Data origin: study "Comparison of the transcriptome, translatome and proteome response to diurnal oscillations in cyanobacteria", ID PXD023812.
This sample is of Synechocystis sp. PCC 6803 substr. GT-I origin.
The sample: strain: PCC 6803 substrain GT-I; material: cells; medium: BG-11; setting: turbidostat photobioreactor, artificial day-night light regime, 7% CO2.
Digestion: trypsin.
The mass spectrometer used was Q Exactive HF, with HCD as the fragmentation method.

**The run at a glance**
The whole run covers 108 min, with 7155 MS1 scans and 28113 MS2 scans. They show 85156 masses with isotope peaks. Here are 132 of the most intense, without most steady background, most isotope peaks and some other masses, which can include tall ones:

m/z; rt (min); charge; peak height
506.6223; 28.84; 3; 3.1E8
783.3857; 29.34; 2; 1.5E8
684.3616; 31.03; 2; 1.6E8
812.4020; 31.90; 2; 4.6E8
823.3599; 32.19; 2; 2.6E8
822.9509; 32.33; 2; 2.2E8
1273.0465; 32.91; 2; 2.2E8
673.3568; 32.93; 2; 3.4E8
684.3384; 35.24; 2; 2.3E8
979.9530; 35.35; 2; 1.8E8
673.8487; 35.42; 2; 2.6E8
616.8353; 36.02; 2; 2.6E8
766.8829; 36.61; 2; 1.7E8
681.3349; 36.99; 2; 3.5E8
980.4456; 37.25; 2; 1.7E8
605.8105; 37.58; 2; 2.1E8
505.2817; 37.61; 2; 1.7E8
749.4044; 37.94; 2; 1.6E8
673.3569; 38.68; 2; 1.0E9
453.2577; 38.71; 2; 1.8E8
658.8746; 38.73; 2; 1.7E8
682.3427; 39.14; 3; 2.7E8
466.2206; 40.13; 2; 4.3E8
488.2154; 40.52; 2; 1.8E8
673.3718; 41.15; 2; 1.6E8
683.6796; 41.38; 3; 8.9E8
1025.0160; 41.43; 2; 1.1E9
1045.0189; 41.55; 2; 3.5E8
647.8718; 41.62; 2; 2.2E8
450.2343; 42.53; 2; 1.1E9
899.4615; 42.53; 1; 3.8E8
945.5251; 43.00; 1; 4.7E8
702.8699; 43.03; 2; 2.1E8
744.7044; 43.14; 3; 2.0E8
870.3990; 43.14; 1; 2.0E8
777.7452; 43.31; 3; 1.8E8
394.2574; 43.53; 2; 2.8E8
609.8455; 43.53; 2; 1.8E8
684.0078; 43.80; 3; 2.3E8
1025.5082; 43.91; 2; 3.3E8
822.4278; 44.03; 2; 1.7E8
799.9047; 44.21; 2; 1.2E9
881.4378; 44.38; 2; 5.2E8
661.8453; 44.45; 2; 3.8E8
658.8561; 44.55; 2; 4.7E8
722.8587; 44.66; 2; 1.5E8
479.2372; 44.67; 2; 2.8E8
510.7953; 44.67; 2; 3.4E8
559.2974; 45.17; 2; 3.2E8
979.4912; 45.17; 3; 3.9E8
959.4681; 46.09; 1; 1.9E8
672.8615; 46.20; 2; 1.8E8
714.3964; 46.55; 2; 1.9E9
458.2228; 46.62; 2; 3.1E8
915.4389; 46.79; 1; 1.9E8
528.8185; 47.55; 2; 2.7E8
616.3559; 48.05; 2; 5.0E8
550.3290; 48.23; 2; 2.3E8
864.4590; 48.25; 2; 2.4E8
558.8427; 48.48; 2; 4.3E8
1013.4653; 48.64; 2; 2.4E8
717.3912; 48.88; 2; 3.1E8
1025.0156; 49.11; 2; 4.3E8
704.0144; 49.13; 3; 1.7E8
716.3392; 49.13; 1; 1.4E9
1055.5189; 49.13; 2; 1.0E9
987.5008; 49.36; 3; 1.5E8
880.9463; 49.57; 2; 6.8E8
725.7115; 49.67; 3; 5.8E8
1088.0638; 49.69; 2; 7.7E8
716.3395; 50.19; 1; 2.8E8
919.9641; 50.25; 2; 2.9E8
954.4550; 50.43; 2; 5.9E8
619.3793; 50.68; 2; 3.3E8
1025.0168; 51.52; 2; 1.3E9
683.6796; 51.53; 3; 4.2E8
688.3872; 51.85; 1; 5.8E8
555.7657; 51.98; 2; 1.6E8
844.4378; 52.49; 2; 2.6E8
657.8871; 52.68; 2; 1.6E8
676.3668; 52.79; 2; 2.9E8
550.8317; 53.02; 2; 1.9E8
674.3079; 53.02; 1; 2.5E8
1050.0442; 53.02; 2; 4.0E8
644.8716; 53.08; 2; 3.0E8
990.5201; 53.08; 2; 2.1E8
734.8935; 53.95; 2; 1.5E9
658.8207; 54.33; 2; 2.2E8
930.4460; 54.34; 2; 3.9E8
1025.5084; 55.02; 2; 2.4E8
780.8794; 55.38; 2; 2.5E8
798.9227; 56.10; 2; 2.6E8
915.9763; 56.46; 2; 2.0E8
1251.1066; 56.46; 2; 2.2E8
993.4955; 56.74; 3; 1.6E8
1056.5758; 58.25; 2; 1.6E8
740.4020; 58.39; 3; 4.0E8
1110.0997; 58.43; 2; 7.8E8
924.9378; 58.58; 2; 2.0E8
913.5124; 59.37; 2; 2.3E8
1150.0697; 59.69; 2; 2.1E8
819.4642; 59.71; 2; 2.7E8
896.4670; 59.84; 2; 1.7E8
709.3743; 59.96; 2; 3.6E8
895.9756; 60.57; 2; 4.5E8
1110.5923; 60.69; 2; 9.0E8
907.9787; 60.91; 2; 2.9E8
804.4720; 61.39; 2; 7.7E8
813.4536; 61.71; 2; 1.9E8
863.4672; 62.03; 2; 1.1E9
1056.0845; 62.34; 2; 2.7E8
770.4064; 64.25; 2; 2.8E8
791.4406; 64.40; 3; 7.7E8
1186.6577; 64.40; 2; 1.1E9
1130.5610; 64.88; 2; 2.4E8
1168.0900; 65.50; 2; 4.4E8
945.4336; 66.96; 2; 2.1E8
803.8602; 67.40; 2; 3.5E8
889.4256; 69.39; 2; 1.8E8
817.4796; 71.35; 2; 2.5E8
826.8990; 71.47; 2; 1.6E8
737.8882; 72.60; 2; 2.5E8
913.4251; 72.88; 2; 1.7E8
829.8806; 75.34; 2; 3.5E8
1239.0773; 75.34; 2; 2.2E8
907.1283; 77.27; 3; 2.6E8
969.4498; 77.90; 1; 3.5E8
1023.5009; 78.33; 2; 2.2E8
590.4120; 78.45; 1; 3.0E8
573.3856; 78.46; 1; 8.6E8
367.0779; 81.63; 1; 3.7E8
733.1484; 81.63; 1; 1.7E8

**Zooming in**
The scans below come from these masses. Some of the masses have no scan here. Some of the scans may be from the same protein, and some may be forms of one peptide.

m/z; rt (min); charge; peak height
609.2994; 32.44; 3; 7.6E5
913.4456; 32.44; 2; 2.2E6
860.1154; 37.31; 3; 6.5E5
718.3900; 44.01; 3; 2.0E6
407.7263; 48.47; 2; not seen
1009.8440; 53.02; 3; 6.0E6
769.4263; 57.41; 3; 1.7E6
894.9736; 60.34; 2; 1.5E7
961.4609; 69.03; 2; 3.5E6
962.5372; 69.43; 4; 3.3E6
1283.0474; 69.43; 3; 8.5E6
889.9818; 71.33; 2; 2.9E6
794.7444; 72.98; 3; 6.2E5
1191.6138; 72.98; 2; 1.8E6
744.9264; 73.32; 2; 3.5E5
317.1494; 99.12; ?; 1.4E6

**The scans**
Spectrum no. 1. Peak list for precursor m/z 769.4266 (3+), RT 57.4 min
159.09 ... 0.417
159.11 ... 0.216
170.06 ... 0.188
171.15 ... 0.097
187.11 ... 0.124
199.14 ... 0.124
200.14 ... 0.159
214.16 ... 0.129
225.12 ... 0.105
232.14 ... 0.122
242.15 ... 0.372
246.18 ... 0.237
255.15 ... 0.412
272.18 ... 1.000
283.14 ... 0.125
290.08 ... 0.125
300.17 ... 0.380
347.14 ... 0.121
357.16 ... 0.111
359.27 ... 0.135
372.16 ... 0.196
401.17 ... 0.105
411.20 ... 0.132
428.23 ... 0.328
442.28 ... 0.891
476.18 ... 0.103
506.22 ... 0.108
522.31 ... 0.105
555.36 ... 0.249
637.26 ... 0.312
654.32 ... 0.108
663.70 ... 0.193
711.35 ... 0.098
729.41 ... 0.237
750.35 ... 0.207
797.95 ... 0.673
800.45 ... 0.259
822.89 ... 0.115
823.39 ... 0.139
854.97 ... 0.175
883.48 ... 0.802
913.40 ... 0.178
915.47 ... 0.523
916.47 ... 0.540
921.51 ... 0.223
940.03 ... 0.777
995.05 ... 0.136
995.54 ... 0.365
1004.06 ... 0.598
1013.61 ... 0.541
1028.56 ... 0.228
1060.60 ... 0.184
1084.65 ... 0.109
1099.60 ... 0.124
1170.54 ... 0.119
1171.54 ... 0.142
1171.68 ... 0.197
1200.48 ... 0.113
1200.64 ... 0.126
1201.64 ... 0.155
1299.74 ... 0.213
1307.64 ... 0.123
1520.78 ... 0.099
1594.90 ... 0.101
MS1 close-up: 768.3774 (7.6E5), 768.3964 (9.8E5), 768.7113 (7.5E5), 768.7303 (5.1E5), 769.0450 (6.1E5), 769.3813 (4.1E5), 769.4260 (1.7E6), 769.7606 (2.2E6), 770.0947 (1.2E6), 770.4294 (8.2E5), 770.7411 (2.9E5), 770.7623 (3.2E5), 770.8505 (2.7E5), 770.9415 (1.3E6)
Fragment matches:
  246.18 y2 +VK
  359.27 y3 +L
  1594.90 y14
  797.95 y14^2+
  854.97 y15^2+ +N
  883.48 y16^2+ +G
  940.03 y17^2+ +L
  1004.06 y18^2+ +Q
  1060.60 y19^2+ +L
  300.17 b2 +WL
  428.23 b3 +Q
  995.05 y18-H2O^2+
  995.54 y18-NH3^2+
  411.20 b3-NH3
  272.18 a2
  214.16 int(LQ-CO)
  242.15 int(LQ)
  159.09 Imm-W
Match: WLQLGNPWEIARPESAVLVK
ID confidence: 0.90
From: Glycogen phosphorylase (glgP, P73511)

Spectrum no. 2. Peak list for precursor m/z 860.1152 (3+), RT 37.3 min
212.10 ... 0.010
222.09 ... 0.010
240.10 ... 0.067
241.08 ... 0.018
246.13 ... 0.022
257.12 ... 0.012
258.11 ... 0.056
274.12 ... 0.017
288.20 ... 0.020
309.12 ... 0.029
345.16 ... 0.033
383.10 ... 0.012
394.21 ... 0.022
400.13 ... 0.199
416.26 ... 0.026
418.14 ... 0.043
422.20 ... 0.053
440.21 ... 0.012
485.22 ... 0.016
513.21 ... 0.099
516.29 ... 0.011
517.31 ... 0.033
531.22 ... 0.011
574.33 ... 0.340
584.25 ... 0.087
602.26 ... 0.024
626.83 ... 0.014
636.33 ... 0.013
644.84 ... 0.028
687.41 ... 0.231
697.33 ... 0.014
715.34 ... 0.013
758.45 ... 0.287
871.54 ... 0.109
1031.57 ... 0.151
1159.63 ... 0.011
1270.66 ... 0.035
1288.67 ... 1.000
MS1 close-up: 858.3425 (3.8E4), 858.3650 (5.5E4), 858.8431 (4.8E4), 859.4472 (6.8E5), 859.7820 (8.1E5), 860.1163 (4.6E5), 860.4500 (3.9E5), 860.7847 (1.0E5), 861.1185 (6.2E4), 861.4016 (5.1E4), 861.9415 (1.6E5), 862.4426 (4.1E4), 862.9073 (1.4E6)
Fragment matches: none made
Match: no reliable match

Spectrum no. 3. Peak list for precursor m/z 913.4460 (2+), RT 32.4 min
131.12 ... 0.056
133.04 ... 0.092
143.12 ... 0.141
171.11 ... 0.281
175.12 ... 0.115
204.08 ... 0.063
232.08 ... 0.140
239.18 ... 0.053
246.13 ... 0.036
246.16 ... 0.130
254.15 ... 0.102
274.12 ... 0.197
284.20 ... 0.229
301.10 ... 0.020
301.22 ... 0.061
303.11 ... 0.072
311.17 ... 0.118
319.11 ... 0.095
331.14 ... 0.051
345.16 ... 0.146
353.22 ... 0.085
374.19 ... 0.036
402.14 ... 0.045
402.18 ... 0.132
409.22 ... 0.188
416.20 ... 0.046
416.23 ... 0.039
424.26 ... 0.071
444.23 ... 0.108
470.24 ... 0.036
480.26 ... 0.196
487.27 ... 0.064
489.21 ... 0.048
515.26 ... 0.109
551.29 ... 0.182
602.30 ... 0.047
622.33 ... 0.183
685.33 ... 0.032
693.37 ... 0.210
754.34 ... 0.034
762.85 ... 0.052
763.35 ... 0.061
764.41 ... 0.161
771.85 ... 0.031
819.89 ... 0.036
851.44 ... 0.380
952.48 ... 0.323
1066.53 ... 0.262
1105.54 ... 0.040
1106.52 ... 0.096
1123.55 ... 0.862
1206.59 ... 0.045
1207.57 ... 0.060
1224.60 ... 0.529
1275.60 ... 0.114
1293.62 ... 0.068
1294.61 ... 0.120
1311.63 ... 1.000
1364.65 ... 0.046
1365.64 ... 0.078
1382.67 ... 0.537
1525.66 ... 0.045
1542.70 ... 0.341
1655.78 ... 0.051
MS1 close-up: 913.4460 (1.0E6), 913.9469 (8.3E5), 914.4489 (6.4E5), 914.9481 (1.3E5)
Fragment matches:
  175.12 y1 +R
  246.16 y2 +A
  409.22 y3 +Y
  480.26 y4 +A
  551.29 y5 +A
  622.33 y6 +A
  693.37 y7 +A
  764.41 y8 +A
  851.44 y9 +S
  952.48 y10 +T
  1066.53 y11 +N
  1123.55 y12 +G
  1224.60 y13 +T
  1311.63 y14 +S
  1382.67 y15 +A
  1542.70 y16 +C[Carbamidomethyl]
  771.85 y16^2+
  1655.78 y17 +I
  171.11 b2 +AV
  284.20 b3 +I
  444.23 b4 +C[Carbamidomethyl]
  515.26 b5 +A
  602.30 b6 +S
  1275.60 b14
  1105.54 y12-H2O
  1106.52 y12-NH3
  1206.59 y13-H2O
  1207.57 y13-NH3
  1293.62 y14-H2O
  1294.61 y14-NH3
  1364.65 y15-H2O
  1365.64 y15-NH3
  1525.66 y16-NH3
  762.85 y16-H2O^2+
  819.89 y17-NH3^2+
  685.33 b7-H2O
  143.12 a2
  416.23 a4
  487.27 a5
  204.08 int(C[Carbamidomethyl]A-CO)
  232.08 int(C[Carbamidomethyl]A)
  246.13 int(IC[Carbamidomethyl]-CO)
  274.12 int(IC[Carbamidomethyl])
  301.10 int(C[Carbamidomethyl]AS-H2O)
  319.11 int(C[Carbamidomethyl]AS)
  345.16 int(IC[Carbamidomethyl]A)
  133.04 Imm-C(cam)
  763.35 y16-H2O^2+ isotope
Match: AVIC[Carbamidomethyl]ASTGNTSAAAAAYAR
ID confidence: 0.99
From: Threonine synthase (thrC, P74193)

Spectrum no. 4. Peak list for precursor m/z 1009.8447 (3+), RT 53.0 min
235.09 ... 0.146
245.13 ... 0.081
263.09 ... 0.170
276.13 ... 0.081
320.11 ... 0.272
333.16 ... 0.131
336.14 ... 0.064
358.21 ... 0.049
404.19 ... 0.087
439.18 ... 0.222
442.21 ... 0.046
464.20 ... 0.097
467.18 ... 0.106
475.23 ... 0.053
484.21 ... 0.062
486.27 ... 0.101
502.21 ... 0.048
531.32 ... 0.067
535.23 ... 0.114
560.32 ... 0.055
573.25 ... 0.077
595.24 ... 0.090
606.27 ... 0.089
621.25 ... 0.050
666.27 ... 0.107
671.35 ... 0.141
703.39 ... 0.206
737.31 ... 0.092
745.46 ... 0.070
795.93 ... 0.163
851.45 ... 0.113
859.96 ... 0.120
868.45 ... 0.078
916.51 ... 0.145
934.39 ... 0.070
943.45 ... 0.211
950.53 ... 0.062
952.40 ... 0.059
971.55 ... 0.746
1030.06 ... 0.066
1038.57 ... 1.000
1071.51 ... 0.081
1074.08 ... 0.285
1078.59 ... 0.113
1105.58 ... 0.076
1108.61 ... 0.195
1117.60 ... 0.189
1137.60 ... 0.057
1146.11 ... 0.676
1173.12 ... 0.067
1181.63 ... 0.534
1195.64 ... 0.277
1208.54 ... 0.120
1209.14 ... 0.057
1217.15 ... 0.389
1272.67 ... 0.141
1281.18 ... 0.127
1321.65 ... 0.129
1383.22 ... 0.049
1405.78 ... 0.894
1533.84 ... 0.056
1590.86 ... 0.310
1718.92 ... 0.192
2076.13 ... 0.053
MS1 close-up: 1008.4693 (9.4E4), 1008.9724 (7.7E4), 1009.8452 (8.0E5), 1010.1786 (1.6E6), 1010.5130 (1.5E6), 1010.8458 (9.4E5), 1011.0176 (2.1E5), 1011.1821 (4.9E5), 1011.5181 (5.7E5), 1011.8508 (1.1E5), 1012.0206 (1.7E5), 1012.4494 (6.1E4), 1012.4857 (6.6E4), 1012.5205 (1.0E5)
Fragment matches:
  531.32 y5
  745.46 y7 +TL
  971.55 y9 +PE
  1108.61 y10 +H
  1195.64 y11 +S
  1405.78 y13 +PI
  703.39 y13^2+
  1533.84 y14 +Q
  1590.86 y15 +G
  795.93 y15^2+
  1718.92 y16 +Q
  859.96 y16^2+
  916.51 y17^2+ +I
  2076.13 y19 +PF
  1038.57 y19^2+
  1074.08 y20^2+ +A
  1117.60 y21^2+ +S
  1146.11 y22^2+ +G
  1181.63 y23^2+ +A
  1217.15 y24^2+ +A
  1281.18 y25^2+ +Q
  1383.22 y27^2+ +GF
  263.09 b2 +MM
  320.11 b3 +G
  467.18 b4 +F
  595.24 b5 +Q
  666.27 b6 +A
  737.31 b7 +A
  952.40 b10 +GSA
  851.45 y16-NH3^2+
  1030.06 y19-NH3^2+
  1137.60 y22-NH3^2+
  1173.12 y23-NH3^2+
  1272.67 y25-NH3^2+
  934.39 b10-H2O
  235.09 a2
  439.18 a4
  245.13 int(PF)
  276.13 int(FQ)
  333.16 int(GFQ)
  336.14 int(MGF)
  358.21 int(PFI)
  404.19 int(GFQA)
  464.20 int(MGFQ)
  486.27 int(PFIQ)
  671.35 int(PFIQGQ)
Match: MMGFQAAGSAPFIQGQPISHPETLATAIR
ID confidence: 0.99
From: Threonine synthase (thrC, P74193)

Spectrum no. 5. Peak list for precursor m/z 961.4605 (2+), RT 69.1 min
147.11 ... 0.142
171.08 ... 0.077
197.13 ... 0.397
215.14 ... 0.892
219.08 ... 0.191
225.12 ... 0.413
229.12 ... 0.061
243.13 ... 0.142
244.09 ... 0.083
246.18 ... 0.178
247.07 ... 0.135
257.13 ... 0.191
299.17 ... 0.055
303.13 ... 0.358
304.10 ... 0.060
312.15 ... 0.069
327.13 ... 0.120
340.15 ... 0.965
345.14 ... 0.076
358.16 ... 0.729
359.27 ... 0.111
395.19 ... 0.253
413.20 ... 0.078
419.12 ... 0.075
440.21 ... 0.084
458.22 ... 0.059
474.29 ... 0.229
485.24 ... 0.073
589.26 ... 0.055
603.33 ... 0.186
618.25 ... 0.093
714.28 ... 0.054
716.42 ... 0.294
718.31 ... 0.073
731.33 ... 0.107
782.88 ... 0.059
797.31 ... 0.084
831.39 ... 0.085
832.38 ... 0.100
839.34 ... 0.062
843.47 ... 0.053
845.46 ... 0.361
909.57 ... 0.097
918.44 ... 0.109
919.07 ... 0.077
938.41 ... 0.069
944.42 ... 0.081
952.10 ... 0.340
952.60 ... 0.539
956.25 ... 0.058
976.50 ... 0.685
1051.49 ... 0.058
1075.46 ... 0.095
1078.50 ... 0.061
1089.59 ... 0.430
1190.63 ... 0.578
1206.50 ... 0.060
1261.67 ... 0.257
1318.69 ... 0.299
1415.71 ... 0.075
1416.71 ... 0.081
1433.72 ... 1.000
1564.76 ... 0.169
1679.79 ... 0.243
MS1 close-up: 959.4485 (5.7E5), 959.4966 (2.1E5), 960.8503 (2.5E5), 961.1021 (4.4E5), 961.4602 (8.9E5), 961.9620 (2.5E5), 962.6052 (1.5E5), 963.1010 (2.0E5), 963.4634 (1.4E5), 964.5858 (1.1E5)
Fragment matches:
  147.11 y1 +K
  246.18 y2 +V
  359.27 y3 +I
  474.29 y4 +D
  603.33 y5 +E
  716.42 y6 +L
  845.46 y7 +E
  976.50 y8 +M
  1089.59 y9 +L
  1190.63 y10 +T
  1261.67 y11 +A
  1318.69 y12 +G
  1433.72 y13 +N[Deamidated]
  1564.76 y14 +M
  782.88 y14^2+
  1679.79 y15 +D
  243.13 b2 +EI
  358.16 b3 +D
  1206.50 b11
  1415.71 y13-H2O
  831.39 y15-H2O^2+
  225.12 b2-H2O
  340.15 b3-H2O
  714.28 b7-H2O
  215.14 a2
  219.08 int(DM-CO)
  229.12 int(ID)
  244.09 int(N[Deamidated]GA)
  247.07 int(DM)
  304.10 int(MN[Deamidated]G)
  345.14 int(N[Deamidated]GAT)
  419.12 int(DMN[Deamidated]G)
  1416.71 y13-H2O isotope
Match: EIDMN[Deamidated]GATLMELEDIVK
ID confidence: 0.99
From: Uncharacterized protein (sll7043, Q6ZEF5)

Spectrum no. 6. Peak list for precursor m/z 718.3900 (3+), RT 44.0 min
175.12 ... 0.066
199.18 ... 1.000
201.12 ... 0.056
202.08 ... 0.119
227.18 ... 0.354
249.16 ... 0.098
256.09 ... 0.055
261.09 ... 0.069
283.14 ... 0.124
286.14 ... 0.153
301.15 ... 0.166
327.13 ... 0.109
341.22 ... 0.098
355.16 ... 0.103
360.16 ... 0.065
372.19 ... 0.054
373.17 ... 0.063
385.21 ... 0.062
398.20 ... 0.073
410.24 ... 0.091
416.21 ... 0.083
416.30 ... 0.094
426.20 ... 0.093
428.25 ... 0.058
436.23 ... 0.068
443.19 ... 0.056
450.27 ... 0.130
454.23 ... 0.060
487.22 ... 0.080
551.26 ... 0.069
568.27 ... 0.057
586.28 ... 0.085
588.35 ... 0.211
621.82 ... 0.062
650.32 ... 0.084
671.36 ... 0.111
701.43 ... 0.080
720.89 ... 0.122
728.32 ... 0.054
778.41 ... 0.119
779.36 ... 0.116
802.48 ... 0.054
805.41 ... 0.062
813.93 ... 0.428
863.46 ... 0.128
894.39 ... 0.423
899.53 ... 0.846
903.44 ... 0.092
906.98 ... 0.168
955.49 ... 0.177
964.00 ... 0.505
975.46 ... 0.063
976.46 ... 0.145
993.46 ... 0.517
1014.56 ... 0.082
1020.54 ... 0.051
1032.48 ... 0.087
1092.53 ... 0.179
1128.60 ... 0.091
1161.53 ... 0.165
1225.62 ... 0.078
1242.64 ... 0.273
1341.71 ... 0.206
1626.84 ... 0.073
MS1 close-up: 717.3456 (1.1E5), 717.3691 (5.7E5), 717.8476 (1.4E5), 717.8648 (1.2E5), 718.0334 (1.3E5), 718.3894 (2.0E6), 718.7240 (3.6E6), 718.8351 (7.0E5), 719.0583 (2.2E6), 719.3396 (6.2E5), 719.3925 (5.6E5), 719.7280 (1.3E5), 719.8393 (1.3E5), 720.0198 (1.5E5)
Fragment matches:
  416.30 y3 +RLK
  588.35 y5 +GD
  701.43 y6 +I
  802.48 y7 +T
  899.53 y8 +P
  450.27 y8^2+
  1014.56 y9 +D
  1128.60 y10 +N
  1242.64 y11 +N
  621.82 y11^2+
  1341.71 y12 +V
  671.36 y12^2+
  720.89 y13^2+ +V
  778.41 y14^2+ +D
  1626.84 y15 +A
  813.93 y15^2+
  863.46 y16^2+ +V
  906.98 y17^2+ +S
  964.00 y18^2+ +N
  1020.54 y19^2+ +I
  227.18 b2 +LI
  341.22 b3 +N
  428.25 b4 +S
  1225.62 y11-NH3
  805.41 y15-NH3^2+
  955.49 y18-NH3^2+
  410.24 b4-H2O
  199.18 a2
  202.08 int(NS)
  283.14 int(NSV-H2O)
  286.14 int(VAD)
  301.15 int(NSV)
  327.13 int(NDP)
  372.19 int(NSVA)
  373.17 int(SVAD)
  385.21 int(VADV)
  443.19 int(VNND)
Match: LINSVADVVNNDPTIGDRLK
ID confidence: 0.99
From: Glycogen phosphorylase (glgP, P73511)

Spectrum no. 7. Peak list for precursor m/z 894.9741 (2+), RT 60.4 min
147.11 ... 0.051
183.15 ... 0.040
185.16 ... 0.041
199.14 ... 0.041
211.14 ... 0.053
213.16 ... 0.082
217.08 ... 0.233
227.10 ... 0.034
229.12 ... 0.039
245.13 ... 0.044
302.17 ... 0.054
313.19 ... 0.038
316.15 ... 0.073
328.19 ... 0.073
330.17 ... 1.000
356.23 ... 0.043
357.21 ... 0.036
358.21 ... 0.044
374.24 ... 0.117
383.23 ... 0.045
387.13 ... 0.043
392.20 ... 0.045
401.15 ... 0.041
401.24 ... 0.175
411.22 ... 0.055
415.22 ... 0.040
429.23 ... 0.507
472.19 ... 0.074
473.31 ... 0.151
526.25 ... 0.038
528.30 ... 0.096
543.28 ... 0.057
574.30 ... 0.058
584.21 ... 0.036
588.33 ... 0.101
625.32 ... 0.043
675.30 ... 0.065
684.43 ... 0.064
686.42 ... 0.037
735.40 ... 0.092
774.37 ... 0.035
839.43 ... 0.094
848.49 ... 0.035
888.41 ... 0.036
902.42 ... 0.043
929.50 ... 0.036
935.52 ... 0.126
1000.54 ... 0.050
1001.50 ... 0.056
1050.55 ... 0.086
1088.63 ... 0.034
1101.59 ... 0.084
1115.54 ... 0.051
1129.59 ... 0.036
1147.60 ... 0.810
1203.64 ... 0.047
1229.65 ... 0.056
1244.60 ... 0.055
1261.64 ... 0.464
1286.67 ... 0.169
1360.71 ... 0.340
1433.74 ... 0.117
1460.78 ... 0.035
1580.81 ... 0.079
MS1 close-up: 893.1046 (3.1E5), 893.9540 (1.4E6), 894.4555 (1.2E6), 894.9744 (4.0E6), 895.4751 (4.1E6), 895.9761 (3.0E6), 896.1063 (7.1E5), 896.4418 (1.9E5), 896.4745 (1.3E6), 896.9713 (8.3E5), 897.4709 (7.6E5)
Fragment matches:
  147.11 y1 +K
  374.24 y3 +QV
  473.31 y4 +V
  588.33 y5 +D
  735.40 y6 +F
  848.49 y7 +L
  935.52 y8 +S
  1050.55 y9 +D
  1147.60 y10 +P
  574.30 y10^2+
  1261.64 y11 +N
  1360.71 y12 +V
  217.08 b2 +TD
  330.17 b3 +L
  429.23 b4 +V
  528.30 b5 +V
  356.23 y3-H2O
  357.21 y3-NH3
  1129.59 y10-H2O
  411.22 b4-H2O
  625.32 b6-NH3
  302.17 a3
  401.24 a4
  185.16 int(LV-CO)
  199.14 int(VV)
  213.16 int(LV)
  229.12 int(DL)
  313.19 int(VVN)
  316.15 int(DSL)
  328.19 int(DLV)
  675.30 int(PDSLFD)
Match: TDLVVNPDSLFDVQVK
ID confidence: 0.99
From: Glycogen phosphorylase (glgP, P73511)

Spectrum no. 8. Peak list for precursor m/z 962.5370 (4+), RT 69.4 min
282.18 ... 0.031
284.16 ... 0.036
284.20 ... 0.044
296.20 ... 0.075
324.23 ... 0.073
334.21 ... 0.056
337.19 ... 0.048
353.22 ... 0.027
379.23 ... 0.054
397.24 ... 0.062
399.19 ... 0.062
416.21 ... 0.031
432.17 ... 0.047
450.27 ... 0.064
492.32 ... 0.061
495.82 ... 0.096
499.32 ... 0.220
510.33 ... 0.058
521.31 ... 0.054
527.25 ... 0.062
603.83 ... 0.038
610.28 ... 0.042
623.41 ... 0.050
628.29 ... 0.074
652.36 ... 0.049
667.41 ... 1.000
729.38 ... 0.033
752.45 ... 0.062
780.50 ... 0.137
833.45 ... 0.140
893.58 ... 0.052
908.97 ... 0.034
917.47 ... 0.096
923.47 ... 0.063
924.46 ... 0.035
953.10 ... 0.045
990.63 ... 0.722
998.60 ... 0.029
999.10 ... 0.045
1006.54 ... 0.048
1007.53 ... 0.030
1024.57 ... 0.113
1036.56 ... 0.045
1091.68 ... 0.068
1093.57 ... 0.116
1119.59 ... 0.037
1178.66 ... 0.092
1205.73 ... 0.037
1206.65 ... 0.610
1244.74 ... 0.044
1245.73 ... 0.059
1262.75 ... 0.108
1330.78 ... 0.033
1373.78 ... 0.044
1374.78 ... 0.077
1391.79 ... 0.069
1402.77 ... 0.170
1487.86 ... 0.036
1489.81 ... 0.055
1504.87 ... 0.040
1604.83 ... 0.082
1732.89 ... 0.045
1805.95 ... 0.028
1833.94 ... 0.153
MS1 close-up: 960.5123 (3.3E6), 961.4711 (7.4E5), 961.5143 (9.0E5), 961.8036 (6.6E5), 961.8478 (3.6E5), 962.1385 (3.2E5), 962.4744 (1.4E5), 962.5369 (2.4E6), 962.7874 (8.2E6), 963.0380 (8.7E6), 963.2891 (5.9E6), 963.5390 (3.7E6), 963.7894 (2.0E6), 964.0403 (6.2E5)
Fragment matches:
  499.32 y5
  667.41 y7 +PA
  334.21 y7^2+
  780.50 y8 +I
  893.58 y9 +L
  990.63 y10 +P
  495.82 y10^2+
  1091.68 y11 +T
  1205.73 y12 +N
  1262.75 y13 +G
  1391.79 y14 +E
  1504.87 y15 +L
  284.20 b3 +GLI
  833.45 b7
  1093.57 b9 +PY
  1206.65 b10 +L
  603.83 b10^2+
  652.36 b11^2+ +P
  1402.77 b12 +V
  1489.81 b13 +S
  1604.83 b14 +D
  1732.89 b15 +Q
  1833.94 b16 +T
  917.47 b16^2+
  1244.74 y13-H2O
  1245.73 y13-NH3
  1373.78 y14-H2O
  1487.86 y15-NH3
  998.60 y20-H2O^2+
  1178.66 a10
  1374.78 a12
  1805.95 a16
  282.18 int(IPA)
  284.16 int(PVS)
  296.20 int(PVV)
  324.23 int(PLI)
  337.19 int(PAPA)
  353.22 int(APAI)
  379.23 int(IPAP)
  397.24 int(LPVS)
  399.19 int(PVSD)
  432.17 int(SDQT)
  450.27 int(PAPAI)
  492.32 int(PLIPA)
  510.33 int(PVVTL)
  521.31 int(PAPAIA)
  527.25 int(PVSDQ)
  623.41 int(PVVTLL)
  999.10 y20-H2O^2+ isotope
Match: GLIETYRPYLPVSDQTPVVTLLEGNTPLIPAPAIAK
ID confidence: 0.99
From: Threonine synthase (thrC, P74193)

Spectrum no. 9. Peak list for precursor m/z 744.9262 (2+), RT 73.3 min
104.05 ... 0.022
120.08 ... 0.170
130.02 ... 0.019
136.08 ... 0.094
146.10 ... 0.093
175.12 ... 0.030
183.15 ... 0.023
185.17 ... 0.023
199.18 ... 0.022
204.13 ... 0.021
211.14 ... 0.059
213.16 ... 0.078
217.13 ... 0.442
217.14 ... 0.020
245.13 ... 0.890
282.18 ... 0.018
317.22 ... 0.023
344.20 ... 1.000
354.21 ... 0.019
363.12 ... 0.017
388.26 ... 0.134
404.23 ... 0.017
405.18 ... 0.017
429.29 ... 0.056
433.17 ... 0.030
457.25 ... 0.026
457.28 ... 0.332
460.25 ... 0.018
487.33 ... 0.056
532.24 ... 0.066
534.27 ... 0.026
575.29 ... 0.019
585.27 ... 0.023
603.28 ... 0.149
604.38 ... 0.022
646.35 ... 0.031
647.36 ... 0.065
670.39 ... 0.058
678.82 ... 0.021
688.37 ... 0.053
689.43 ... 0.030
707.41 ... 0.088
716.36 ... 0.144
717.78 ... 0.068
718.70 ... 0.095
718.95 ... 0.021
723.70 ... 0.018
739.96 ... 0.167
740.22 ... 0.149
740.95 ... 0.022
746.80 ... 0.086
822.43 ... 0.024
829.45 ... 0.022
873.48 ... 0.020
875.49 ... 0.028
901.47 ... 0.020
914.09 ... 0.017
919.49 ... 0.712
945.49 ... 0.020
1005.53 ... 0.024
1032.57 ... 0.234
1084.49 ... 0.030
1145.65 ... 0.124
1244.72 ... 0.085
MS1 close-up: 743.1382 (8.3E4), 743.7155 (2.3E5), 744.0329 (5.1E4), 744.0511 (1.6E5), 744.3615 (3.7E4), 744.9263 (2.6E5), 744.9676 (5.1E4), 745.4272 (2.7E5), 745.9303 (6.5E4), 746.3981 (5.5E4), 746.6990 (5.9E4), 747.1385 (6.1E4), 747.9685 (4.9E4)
Fragment matches:
  204.13 y2 +GK
  317.22 y3 +L
  388.26 y4 +A
  487.33 y5 +V
  707.41 y7 +GY
  822.43 y8 +D
  919.49 y9 +P
  460.25 y9^2+
  1032.57 y10 +I
  1145.65 y11 +I
  1244.72 y12 +V
  245.13 b2 +[Delta:H(2)C(2)]-AF
  344.20 b3 +V
  457.28 b4 +I
  901.47 y9-H2O
  217.13 a2
  429.29 a4
  183.15 int(IP-CO)
  185.17 int(VI-CO)
  211.14 int(IP)
  213.16 int(VI)
  433.17 int(PDGY)
  532.24 int(PDGYV)
  603.28 int(PDGYVA)
  120.08 Imm-F
  136.08 Imm-Y
Match: [Delta:H(2)C(2)]-AFVIIPDGYVALGK
ID confidence: 0.90
From: Threonine synthase (thrC, P74193)

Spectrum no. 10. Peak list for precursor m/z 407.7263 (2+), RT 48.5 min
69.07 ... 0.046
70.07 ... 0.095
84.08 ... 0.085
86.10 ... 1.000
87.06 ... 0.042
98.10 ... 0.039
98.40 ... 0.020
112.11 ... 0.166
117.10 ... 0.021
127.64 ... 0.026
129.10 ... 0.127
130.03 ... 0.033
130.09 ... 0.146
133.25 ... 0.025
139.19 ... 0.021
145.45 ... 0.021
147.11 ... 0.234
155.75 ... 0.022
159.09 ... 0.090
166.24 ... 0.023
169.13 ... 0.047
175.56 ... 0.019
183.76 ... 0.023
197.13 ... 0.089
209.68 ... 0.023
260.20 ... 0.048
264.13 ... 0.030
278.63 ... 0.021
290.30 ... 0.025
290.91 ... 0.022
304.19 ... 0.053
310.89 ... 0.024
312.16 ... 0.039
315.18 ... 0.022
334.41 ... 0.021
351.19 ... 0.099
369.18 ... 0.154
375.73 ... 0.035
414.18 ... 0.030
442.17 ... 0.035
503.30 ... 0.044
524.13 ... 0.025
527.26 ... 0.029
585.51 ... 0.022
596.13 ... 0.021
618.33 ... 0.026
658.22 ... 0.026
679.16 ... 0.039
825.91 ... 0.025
Fragment matches:
  147.11 y1 +K
  260.20 y2 +L
  503.30 y4 +GW
  618.33 y5 +D
  197.13 b2 +[Delta:H(2)C(2)]-IG
  312.16 b3 +D
  369.18 b4 +G
  129.10 y1-H2O
  130.09 y1-NH3
  112.11 a1
  169.13 a2
  84.08 Imm-K-NH3
  86.10 Imm-L/I
  159.09 Imm-W
Match: [Delta:H(2)C(2)]-IGDGWLK
ID confidence: 0.55
Next best: [Delta:H(2)C(2)]-IGDGWIK [0.35]
From: Glycogen phosphorylase (glgP, P73511)

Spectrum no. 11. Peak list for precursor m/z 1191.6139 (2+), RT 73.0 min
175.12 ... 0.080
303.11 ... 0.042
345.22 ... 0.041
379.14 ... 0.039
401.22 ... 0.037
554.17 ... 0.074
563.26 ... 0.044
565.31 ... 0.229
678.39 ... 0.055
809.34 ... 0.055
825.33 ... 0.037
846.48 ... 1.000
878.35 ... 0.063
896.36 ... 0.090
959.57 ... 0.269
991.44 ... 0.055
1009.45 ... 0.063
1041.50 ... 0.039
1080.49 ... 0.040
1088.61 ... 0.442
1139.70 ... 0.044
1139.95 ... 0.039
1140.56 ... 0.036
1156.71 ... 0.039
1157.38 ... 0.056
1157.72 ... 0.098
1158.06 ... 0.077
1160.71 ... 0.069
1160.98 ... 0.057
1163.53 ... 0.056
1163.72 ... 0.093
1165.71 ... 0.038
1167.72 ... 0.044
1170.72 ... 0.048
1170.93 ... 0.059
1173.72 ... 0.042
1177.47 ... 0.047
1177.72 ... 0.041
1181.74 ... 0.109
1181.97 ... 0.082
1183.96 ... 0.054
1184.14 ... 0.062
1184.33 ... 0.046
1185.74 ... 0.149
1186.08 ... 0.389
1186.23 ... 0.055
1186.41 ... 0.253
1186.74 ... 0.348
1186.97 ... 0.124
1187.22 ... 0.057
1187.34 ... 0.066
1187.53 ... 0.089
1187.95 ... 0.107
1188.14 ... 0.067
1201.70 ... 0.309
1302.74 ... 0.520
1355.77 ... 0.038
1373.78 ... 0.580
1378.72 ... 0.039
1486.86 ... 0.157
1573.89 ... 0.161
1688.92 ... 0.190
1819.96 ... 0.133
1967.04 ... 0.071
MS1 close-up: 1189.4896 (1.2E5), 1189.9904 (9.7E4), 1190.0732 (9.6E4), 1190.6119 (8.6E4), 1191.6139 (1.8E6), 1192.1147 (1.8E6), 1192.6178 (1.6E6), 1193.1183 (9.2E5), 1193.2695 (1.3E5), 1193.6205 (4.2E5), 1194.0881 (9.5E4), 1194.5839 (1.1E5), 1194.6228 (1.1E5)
Fragment matches:
  175.12 y1 +R
  345.22 y3 +GI
  565.31 y5 +GY
  678.39 y6 +I
  846.48 y8 +PA
  959.57 y9 +I
  1088.61 y10 +E
  1201.70 y11 +L
  1302.74 y12 +T
  1373.78 y13 +A
  1486.86 y14 +L
  1573.89 y15 +S
  1688.92 y16 +D
  1819.96 y17 +M
  1967.04 y18 +F
  563.26 b5
  809.34 b7 +MD
  896.36 b8 +S
  1009.45 b9 +L
  1080.49 b10 +A
  1355.77 y13-H2O
  878.35 b8-H2O
  991.44 b9-H2O
  1163.53 b11-H2O
  303.11 int(AAC[Carbamidomethyl])
  379.14 int(AC[Carbamidomethyl]F)
  554.17 int(C[Carbamidomethyl]FMD)
Match: LAAC[Carbamidomethyl]FMDSLATLEIPAIGYGIR
ID confidence: 0.99
From: Glycogen phosphorylase (glgP, P73511)

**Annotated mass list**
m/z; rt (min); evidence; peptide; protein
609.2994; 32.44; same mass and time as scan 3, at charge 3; AVIC[Carbamidomethyl]ASTGNTSAAAAAYAR; thrC
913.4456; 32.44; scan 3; AVIC[Carbamidomethyl]ASTGNTSAAAAAYAR; thrC
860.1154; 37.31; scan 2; unlabelled; -
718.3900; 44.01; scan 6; LINSVADVVNNDPTIGDRLK; glgP
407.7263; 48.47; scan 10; [Delta:H(2)C(2)]-IGDGWLK (I or L uncertain); glgP
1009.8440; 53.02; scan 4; MMGFQAAGSAPFIQGQPISHPETLATAIR; thrC
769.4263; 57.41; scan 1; WLQLGNPWEIARPESAVLVK; glgP
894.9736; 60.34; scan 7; TDLVVNPDSLFDVQVK; glgP
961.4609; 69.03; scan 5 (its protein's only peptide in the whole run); EIDMN[Deamidated]GATLMELEDIVK; Uncharacterized protein (Q6ZEF5) (rests on one peptide)
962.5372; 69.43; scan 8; GLIETYRPYLPVSDQTPVVTLLEGNTPLIPAPAIAK; thrC
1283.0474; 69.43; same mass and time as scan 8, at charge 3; GLIETYRPYLPVSDQTPVVTLLEGNTPLIPAPAIAK; thrC
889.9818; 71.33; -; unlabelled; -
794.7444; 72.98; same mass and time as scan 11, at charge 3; LAAC[Carbamidomethyl]FMDSLATLEIPAIGYGIR; glgP
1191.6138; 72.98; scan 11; LAAC[Carbamidomethyl]FMDSLATLEIPAIGYGIR; glgP
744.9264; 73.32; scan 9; [Delta:H(2)C(2)]-AFVIIPDGYVALGK; thrC
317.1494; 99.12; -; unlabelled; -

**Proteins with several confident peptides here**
- Scans 1, 6, 7, 10 and 11: 5 peptides of Glycogen phosphorylase (glgP, P73511). These scans cover residues 141-162, 184-203, 506-512, 552-567 and 621-640 of its 849 residues.
- Scans 3, 4, 8 and 9: 4 peptides of Threonine synthase (thrC, P74193). These scans cover residues 36-71, 111-129, 135-148 and 246-274 of its 382 residues.